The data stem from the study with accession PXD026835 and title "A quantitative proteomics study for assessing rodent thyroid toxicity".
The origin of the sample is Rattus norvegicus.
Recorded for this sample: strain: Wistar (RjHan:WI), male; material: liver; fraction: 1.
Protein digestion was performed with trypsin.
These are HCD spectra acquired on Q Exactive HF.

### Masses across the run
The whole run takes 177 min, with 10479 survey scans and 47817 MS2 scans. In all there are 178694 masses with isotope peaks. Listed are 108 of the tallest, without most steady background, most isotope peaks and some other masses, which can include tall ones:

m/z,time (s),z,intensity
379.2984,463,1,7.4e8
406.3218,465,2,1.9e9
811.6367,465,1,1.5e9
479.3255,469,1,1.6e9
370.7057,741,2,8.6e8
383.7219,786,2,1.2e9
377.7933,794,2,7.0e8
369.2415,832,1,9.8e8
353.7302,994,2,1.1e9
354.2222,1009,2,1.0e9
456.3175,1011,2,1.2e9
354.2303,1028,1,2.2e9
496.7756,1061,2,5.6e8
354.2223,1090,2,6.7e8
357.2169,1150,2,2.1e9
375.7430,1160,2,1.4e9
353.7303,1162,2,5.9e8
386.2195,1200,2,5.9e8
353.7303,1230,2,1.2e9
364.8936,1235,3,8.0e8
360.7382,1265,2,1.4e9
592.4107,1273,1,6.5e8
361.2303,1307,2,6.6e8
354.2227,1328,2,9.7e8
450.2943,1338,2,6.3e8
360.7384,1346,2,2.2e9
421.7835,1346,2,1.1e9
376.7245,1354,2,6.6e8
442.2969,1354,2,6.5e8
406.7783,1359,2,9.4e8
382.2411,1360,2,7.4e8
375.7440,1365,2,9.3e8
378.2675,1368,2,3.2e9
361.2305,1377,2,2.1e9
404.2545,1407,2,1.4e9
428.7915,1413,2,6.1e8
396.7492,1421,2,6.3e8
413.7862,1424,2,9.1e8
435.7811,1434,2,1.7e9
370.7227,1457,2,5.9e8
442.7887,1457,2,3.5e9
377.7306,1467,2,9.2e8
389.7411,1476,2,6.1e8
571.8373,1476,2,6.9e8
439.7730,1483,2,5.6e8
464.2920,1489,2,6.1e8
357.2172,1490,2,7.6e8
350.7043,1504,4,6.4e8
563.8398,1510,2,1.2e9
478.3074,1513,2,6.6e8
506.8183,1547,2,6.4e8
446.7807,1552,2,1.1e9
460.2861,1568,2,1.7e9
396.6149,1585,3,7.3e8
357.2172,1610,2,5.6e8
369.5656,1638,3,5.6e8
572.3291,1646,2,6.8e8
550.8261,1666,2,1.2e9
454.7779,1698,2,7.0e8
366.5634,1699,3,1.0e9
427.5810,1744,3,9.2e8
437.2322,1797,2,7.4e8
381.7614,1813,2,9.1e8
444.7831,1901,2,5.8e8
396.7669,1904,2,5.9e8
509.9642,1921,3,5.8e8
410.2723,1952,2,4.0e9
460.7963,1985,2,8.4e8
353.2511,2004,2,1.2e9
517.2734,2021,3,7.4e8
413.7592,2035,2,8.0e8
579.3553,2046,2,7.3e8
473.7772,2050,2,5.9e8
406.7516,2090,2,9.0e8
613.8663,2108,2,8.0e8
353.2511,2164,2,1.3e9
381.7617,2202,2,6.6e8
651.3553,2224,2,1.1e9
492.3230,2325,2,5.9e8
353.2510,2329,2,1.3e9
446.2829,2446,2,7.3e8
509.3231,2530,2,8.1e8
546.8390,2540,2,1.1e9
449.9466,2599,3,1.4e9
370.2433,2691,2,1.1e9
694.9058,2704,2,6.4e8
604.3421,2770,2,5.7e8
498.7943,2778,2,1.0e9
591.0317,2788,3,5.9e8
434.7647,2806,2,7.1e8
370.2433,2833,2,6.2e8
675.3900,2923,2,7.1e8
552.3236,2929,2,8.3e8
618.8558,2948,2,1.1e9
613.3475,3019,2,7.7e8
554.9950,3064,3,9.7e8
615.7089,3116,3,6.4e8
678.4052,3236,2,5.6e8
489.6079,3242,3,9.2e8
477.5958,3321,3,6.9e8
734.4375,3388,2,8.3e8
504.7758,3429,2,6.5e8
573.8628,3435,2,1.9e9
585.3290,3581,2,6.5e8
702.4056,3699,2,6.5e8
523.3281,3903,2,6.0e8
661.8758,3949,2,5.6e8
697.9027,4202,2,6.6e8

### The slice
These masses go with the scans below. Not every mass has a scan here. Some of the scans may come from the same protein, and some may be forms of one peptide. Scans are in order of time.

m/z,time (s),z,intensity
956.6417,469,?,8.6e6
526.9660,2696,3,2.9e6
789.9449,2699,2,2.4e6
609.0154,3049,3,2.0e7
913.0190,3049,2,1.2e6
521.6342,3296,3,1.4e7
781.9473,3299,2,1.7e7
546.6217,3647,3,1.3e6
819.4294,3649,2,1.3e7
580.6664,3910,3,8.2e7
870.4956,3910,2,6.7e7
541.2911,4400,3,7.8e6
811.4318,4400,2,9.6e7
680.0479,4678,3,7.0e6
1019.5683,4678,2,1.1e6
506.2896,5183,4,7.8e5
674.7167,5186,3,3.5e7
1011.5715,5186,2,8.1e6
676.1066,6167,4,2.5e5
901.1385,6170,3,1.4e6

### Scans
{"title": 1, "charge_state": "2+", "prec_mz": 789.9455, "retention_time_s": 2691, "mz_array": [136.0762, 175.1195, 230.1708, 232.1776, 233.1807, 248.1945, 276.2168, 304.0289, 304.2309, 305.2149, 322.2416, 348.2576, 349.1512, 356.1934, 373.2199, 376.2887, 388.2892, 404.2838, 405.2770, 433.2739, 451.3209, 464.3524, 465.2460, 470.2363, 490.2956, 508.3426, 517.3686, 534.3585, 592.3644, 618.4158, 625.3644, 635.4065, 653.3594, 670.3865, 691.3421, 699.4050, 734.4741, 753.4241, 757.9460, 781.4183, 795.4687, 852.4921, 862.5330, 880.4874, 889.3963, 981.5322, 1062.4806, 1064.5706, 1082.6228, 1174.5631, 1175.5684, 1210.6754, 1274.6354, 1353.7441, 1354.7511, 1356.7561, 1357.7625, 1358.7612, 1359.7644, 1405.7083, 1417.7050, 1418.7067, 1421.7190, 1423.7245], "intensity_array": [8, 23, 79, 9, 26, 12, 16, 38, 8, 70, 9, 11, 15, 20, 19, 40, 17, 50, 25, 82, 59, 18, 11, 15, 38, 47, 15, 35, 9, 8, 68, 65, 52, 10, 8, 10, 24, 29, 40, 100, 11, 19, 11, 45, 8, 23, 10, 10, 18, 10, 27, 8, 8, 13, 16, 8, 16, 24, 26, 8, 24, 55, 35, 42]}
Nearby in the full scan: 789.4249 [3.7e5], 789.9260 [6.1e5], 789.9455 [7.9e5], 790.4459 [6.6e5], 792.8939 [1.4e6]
Assigned peaks:
mz,ion
451.3209,y1
699.4050,y3
433.2739,b1
490.2956,b2
653.3594,b3
781.4183,b4
880.4874,b5
981.5322,b6
534.3585,y2-CH4SO
635.4065,y3-CH4SO
734.4741,y4-CH4SO
862.5330,y5-CH4SO
1082.6228,y7-CH4SO
1064.5706,b7-CH4SO
405.2770,a1
625.3644,a3
753.4241,a4
852.4921,a5
757.9460,prec-CH4SO++
349.1512,GYQ internal
136.0762,Y immonium
305.2149,intact tag
Rank 1: [+304.2071]-QGYQVTM[+15.9949]K[+304.2071] 0.99
Source protein: Ornithine transcarbamylase, mitochondrial (Otc, P00481)

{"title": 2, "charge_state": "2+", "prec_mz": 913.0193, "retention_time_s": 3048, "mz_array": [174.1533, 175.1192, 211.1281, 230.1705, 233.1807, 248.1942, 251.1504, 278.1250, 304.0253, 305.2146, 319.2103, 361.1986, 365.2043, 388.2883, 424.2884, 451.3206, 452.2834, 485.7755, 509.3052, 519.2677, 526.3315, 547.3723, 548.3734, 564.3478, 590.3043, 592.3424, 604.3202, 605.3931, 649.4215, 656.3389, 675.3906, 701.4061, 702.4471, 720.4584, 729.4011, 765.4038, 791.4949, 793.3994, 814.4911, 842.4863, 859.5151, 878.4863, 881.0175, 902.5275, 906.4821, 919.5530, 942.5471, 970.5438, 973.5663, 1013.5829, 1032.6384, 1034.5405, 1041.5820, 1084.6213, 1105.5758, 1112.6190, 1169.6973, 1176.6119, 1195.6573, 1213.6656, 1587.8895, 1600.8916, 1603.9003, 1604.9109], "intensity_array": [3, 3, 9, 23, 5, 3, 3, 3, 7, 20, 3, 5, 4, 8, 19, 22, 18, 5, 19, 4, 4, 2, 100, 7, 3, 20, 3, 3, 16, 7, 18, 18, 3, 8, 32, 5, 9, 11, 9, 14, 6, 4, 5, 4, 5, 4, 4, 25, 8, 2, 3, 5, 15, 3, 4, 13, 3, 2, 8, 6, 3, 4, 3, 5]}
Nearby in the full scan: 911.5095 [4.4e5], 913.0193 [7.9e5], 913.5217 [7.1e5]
Assigned peaks:
mz,ion
451.3206,y1
548.3734,y2
649.4215,y3
720.4584,y4
791.4949,y5
919.5530,y6
1032.6384,y7
1169.6973,y8
452.2834,b1
509.3052,b2
656.3389,b3
793.3994,b4
906.4821,b5
1034.5405,b6
1105.5758,b7
1176.6119,b8
702.4471,y4-H2O
902.5275,y6-NH3
592.3424,b3-CH4SO
729.4011,b4-CH4SO
842.4863,b5-CH4SO
970.5438,b6-CH4SO
1041.5820,b7-CH4SO
1112.6190,b8-CH4SO
1213.6656,b9-CH4SO
424.2884,a1
765.4038,a4
878.4863,a5
881.0175,prec-CH4SO++
251.1504,HL internal
305.2146,intact tag
Rank 1: [+304.2071]-FGM[+15.9949]HLQAATPK[+304.2071] 0.99
Source protein: Ornithine transcarbamylase, mitochondrial (Otc, P00481)

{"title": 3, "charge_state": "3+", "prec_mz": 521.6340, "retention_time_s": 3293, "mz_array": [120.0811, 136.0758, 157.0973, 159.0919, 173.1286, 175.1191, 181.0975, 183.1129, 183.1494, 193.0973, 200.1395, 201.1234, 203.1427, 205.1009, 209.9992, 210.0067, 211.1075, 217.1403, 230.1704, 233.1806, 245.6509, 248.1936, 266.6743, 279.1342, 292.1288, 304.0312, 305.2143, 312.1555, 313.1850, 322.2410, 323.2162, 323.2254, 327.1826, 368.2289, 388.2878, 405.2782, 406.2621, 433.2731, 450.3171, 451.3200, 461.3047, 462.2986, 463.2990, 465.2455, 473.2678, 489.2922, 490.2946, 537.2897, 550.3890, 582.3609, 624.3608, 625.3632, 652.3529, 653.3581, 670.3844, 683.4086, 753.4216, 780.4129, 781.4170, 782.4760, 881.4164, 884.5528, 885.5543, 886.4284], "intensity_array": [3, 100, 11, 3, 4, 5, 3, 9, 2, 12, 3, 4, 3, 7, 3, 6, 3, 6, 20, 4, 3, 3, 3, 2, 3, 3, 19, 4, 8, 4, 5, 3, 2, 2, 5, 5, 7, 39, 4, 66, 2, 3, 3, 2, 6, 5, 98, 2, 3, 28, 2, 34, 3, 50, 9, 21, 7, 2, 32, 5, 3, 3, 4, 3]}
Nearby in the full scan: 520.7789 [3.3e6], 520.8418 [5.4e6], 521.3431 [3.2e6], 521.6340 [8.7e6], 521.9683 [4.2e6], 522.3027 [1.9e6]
Against scan 1, the neutral mass is about 16.00 Da lighter. Shared peaks include scan 1's b1, b2, b3, b4 and y1. Moved by the same mass: scan 1's y3 to 683.4086.
Assigned peaks:
mz,ion
451.3200,y1
582.3609,y2
683.4086,y3
782.4760,y4
433.2731,b1
490.2946,b2
653.3581,b3
781.4170,b4
473.2678,b2-NH3
405.2782,a1
462.2986,a2
625.3632,a3
753.4216,a4
173.1286,VT-CO internal
183.1129,VT-H2O internal
201.1234,VT internal
292.1288,YQ internal
136.0758,Y immonium
305.2143,intact tag
Rank 1: [+304.2071]-QGYQVTMK[+304.2071] 0.99
Source protein: Ornithine transcarbamylase, mitochondrial (Otc, P00481)

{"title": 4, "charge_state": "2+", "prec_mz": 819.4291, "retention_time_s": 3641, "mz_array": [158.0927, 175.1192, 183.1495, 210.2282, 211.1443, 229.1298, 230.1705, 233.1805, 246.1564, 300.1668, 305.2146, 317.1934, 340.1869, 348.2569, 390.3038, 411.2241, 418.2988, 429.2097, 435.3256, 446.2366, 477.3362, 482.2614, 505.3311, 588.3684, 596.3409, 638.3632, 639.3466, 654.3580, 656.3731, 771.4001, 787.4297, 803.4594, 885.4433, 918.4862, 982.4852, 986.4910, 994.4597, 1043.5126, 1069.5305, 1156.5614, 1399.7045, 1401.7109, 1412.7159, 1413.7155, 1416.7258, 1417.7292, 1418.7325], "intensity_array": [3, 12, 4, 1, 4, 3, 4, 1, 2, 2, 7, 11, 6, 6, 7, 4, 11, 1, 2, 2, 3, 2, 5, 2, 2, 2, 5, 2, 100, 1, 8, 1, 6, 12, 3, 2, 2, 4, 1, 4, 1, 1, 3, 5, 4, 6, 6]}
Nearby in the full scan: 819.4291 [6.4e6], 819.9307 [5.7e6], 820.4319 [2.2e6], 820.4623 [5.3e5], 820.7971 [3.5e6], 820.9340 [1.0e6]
Assigned peaks:
mz,ion
175.1192,y1
246.1564,y2
317.1934,y3
446.2366,y4
656.3731,y6
771.4001,y7
885.4433,y8
986.4910,y9
418.2988,b1
505.3311,b2
982.4852,b6
158.0927,y1-NH3
229.1298,y2-NH3
300.1668,y3-NH3
429.2097,y4-NH3
638.3632,y6-H2O
639.3466,y6-NH3
1069.5305,y10-CH4SO
1156.5614,y11-CH4SO
588.3684,b3-CH4SO
803.4594,b5-CH4SO
918.4862,b6-CH4SO
390.3038,a1
477.3362,a2
787.4297,prec-CH4SO++
183.1495,PL-CO internal
211.1443,PL internal
340.1869,PLE internal
411.2241,PLEA internal
482.2614,PLEAA internal
305.2146,intact tag
Rank 1: [+304.2071]-LSM[+15.9949]TNDPLEAAR 0.99
Source protein: Ornithine transcarbamylase, mitochondrial (Otc, P00481)

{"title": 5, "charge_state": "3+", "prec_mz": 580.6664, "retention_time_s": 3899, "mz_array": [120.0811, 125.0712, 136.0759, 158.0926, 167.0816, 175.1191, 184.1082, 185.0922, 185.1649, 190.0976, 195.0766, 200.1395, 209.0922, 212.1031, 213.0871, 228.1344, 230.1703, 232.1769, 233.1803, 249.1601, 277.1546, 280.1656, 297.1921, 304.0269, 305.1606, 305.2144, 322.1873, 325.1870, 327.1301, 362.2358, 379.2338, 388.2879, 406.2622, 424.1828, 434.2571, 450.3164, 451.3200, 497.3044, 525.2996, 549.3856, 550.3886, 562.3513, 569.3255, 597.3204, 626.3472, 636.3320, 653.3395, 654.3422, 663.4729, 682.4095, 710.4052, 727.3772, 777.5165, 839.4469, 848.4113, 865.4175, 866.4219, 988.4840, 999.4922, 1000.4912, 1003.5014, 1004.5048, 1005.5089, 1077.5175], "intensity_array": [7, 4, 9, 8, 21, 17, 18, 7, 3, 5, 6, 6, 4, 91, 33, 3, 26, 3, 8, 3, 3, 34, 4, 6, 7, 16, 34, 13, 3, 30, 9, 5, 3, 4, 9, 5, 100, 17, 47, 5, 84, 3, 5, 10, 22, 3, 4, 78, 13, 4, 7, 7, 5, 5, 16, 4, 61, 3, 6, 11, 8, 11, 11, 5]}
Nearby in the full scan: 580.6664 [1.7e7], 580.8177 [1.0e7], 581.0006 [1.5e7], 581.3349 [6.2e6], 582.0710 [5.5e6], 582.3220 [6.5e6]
Assigned peaks:
mz,ion
451.3200,y1
550.3886,y2
663.4729,y3
777.5165,y4
362.2358,b1
525.2996,b2
654.3422,b3
866.4219,b5
1077.5175,b7
636.3320,b3-H2O
848.4113,b5-H2O
497.3044,a2
626.3472,a3
184.1082,PN-CO internal
185.0922,PD-CO internal
200.1395,NI-CO internal
212.1031,PN internal
213.0871,PD internal
228.1344,NI internal
325.1870,PNI internal
327.1301,DPN internal
424.1828,PDPN internal
136.0759,Y immonium
305.2144,intact tag
Rank 1: [+304.2071]-GYEPDPNIVK[+304.2071] 0.99
Source protein: Ornithine transcarbamylase, mitochondrial (Otc, P00481)

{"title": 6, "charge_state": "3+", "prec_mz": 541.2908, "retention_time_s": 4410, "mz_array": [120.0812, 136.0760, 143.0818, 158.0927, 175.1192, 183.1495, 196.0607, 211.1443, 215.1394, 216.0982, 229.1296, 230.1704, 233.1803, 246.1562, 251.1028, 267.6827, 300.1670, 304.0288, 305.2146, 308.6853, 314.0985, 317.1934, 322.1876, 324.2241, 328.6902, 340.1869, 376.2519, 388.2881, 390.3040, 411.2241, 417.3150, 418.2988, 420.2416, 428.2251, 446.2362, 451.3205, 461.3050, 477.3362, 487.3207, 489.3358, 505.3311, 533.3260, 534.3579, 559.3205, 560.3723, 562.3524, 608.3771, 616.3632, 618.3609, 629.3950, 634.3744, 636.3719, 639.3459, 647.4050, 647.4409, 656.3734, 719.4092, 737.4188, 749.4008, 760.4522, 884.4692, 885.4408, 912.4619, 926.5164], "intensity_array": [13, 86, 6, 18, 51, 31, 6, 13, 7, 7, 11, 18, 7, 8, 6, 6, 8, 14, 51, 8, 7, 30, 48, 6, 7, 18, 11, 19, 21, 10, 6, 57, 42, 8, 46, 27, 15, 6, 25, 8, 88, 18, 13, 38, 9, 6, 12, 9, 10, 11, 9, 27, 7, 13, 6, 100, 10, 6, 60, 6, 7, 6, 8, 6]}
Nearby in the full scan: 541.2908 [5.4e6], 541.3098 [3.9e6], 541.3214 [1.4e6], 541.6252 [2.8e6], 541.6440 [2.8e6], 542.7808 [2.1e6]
Compared with scan 4, the neutral mass is about 15.99 Da lighter. Shared peaks include scan 4's b1, b2, y1, y2, y3, y4, y6 and y8.
Assigned peaks:
mz,ion
175.1192,y1
246.1562,y2
317.1934,y3
446.2362,y4
559.3205,y5
656.3734,y6
328.6902,y6++
885.4408,y8
418.2988,b1
505.3311,b2
636.3719,b3
737.4188,b4
158.0927,y1-NH3
229.1296,y2-NH3
300.1670,y3-NH3
428.2251,y4-H2O
639.3459,y6-NH3
487.3207,b2-H2O
618.3609,b3-H2O
719.4092,b4-H2O
390.3040,a1
477.3362,a2
608.3771,a3
143.0818,AA internal
183.1495,PL-CO internal
211.1443,PL internal
216.0982,TN internal
340.1869,PLE internal
411.2241,PLEA internal
305.2146,intact tag
Rank 1: [+304.2071]-LSMTNDPLEAAR 0.99
Source protein: Ornithine transcarbamylase, mitochondrial (Otc, P00481)

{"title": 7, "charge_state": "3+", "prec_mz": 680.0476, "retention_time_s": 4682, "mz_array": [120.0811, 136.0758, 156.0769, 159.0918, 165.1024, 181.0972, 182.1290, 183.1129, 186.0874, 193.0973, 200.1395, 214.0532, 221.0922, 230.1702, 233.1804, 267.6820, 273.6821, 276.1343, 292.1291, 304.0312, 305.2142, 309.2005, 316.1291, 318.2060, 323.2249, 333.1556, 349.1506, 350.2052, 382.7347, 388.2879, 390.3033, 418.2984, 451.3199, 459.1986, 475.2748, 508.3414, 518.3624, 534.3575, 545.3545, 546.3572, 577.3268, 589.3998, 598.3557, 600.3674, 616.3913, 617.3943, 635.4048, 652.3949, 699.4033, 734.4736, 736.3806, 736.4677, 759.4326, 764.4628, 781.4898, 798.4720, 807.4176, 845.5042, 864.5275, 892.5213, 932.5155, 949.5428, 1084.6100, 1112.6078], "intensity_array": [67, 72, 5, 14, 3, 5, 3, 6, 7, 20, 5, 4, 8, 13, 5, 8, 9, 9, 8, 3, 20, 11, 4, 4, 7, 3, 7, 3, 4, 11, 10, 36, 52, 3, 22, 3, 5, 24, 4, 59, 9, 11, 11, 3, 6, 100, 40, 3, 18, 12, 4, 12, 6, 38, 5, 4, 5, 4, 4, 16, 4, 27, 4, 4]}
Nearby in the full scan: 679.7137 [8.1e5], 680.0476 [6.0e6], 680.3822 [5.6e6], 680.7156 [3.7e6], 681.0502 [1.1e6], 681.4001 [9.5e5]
Compared with scan 1, the neutral mass is about 459.24 Da heavier. Shared peaks include scan 1's y1 and y3. Moved by the same mass: that scan's b1 to 892.5213 (b5 here), b2 to 949.5428 (b6 here), b3 to 1112.6078 (b7 here).
Assigned peaks:
mz,ion
451.3199,y1
598.3557,y2
699.4033,y3
350.2052,y3++
798.4720,y4
418.2984,b1
546.3572,b2
617.3943,b3
764.4628,b4
892.5213,b5
949.5428,b6
1112.6078,b7
534.3575,y2-CH4SO
635.4048,y3-CH4SO
318.2060,y3-CH4SO++
734.4736,y4-CH4SO
600.3674,b3-NH3
932.5155,b6-NH3
390.3033,a1
518.3624,a2
589.3998,a3
736.4677,a4
864.5275,a5
1084.6100,a7
186.0874,QG internal
193.0973,GY-CO internal
221.0922,GY internal
276.1343,FQ internal
292.1291,YQ internal
333.1556,FQG internal
349.1506,QGY internal
120.0811,F immonium
136.0758,Y immonium
305.2142,intact tag
Rank 1: [+304.2071]-LQAFQGYQVTM[+15.9949]K[+304.2071] 0.99
Source protein: Ornithine transcarbamylase, mitochondrial (Otc, P00481)

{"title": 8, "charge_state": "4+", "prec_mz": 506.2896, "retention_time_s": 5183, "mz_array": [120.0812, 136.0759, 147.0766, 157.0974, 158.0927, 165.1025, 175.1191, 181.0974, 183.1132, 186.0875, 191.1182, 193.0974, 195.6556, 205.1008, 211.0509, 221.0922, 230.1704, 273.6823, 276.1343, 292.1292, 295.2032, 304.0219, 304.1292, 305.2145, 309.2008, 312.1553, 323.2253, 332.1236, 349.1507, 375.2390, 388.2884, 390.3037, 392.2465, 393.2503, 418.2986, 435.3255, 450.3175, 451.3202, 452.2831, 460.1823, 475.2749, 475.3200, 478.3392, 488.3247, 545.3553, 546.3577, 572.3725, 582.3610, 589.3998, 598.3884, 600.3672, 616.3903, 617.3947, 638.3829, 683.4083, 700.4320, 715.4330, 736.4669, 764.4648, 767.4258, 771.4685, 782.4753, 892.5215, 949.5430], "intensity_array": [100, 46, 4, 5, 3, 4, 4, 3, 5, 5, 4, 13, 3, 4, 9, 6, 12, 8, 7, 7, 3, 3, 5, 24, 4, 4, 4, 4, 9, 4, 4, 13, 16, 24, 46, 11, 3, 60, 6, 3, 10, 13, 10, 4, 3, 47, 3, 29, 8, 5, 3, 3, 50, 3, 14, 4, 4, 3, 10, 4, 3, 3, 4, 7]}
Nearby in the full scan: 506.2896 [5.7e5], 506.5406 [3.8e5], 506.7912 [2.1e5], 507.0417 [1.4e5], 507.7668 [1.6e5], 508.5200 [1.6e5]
Compared with scan 7, this peptide measures about 15.99 Da lighter. The peaks in common include that scan's b1, b2, b3, b4, b5, b6 and y1. Moved by the same mass: scan 7's y2 to 582.3610, y3 to 683.4083, y4 to 782.4753.
Assigned peaks:
mz,ion
451.3202,y1
582.3610,y2
683.4083,y3
782.4753,y4
418.2986,b1
546.3577,b2
617.3947,b3
764.4648,b4
892.5215,b5
949.5430,b6
600.3672,b3-NH3
390.3037,a1
589.3998,a3
736.4669,a4
158.0927,QG-CO internal
186.0875,QG internal
193.0974,GY-CO internal
221.0922,GY internal
276.1343,FQ internal
292.1292,YQ internal
349.1507,QGY internal
120.0812,F immonium
136.0759,Y immonium
305.2145,intact tag
Rank 1: [+304.2071]-LQAFQGYQVTMK[+304.2071] 0.99
Source protein: Ornithine transcarbamylase, mitochondrial (Otc, P00481)

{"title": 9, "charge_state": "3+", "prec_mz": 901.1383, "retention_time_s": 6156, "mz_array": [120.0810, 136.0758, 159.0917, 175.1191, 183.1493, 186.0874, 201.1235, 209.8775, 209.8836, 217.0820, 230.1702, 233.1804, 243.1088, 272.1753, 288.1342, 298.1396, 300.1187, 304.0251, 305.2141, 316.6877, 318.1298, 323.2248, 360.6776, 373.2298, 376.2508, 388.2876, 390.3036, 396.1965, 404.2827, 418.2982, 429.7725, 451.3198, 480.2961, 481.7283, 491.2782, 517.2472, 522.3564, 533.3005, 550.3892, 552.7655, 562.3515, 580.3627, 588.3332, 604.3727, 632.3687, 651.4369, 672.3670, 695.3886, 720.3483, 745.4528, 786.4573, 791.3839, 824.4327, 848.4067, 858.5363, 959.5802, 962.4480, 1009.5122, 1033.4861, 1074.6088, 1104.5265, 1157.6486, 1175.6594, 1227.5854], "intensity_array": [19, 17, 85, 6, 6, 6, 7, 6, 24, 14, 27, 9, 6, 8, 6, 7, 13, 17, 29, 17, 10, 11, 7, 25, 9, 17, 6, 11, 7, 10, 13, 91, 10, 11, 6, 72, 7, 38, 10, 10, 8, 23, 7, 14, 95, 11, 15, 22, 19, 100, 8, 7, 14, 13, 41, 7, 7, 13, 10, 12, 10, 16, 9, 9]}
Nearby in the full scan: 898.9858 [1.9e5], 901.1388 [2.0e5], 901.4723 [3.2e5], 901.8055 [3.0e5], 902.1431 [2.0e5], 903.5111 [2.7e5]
Assigned peaks:
mz,ion
451.3198,y1
580.3627,y2
695.3886,y3
824.4327,y4
1009.5122,y6
1227.5854,y8
533.3005,b3
632.3687,b4
745.4528,b5
858.5363,b6
959.5802,b7
1074.6088,b8
1175.6594,b9
562.3515,y2-H2O
1157.6486,b9-H2O
604.3727,a4
186.0874,GQ internal
201.1235,IS internal
217.0820,TD internal
288.1342,TW internal
300.1187,TDT-H2O internal
318.1298,TDT internal
159.0917,W immonium
305.2141,intact tag
Rank 1: [+304.2071]-GGNVLITDTWISMGQEDEK[+304.2071] 0.99
Source protein: Ornithine transcarbamylase, mitochondrial (Otc, P00481)

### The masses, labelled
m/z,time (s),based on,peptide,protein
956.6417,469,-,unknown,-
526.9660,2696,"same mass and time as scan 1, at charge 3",[+304.2071]-QGYQVTM[+15.9949]K[+304.2071],Otc
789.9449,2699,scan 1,[+304.2071]-QGYQVTM[+15.9949]K[+304.2071],Otc
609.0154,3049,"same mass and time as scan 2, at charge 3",[+304.2071]-FGM[+15.9949]HLQAATPK[+304.2071],Otc
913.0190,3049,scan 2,[+304.2071]-FGM[+15.9949]HLQAATPK[+304.2071],Otc
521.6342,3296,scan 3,[+304.2071]-QGYQVTMK[+304.2071],Otc
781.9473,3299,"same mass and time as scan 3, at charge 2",[+304.2071]-QGYQVTMK[+304.2071],Otc
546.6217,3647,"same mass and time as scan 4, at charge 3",[+304.2071]-LSM[+15.9949]TNDPLEAAR,Otc
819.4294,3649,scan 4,[+304.2071]-LSM[+15.9949]TNDPLEAAR,Otc
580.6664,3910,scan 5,[+304.2071]-GYEPDPNIVK[+304.2071],Otc
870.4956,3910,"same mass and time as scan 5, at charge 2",[+304.2071]-GYEPDPNIVK[+304.2071],Otc
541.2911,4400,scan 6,[+304.2071]-LSMTNDPLEAAR,Otc
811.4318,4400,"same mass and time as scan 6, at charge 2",[+304.2071]-LSMTNDPLEAAR,Otc
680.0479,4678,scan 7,[+304.2071]-LQAFQGYQVTM[+15.9949]K[+304.2071],Otc
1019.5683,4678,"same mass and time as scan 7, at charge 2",[+304.2071]-LQAFQGYQVTM[+15.9949]K[+304.2071],Otc
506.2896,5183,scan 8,[+304.2071]-LQAFQGYQVTMK[+304.2071],Otc
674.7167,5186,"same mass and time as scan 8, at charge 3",[+304.2071]-LQAFQGYQVTMK[+304.2071],Otc
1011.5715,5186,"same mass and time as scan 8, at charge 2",[+304.2071]-LQAFQGYQVTMK[+304.2071],Otc
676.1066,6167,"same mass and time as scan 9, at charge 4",[+304.2071]-GGNVLITDTWISMGQEDEK[+304.2071],Otc
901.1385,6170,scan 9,[+304.2071]-GGNVLITDTWISMGQEDEK[+304.2071],Otc

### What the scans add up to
- Scans 1, 2, 3, 4, 5, 6, 7, 8 and 9: 6 peptides of Ornithine transcarbamylase, mitochondrial (Otc, P00481). These scans cover residues 211-231, 244-274 and 278-289 of its 354 residues.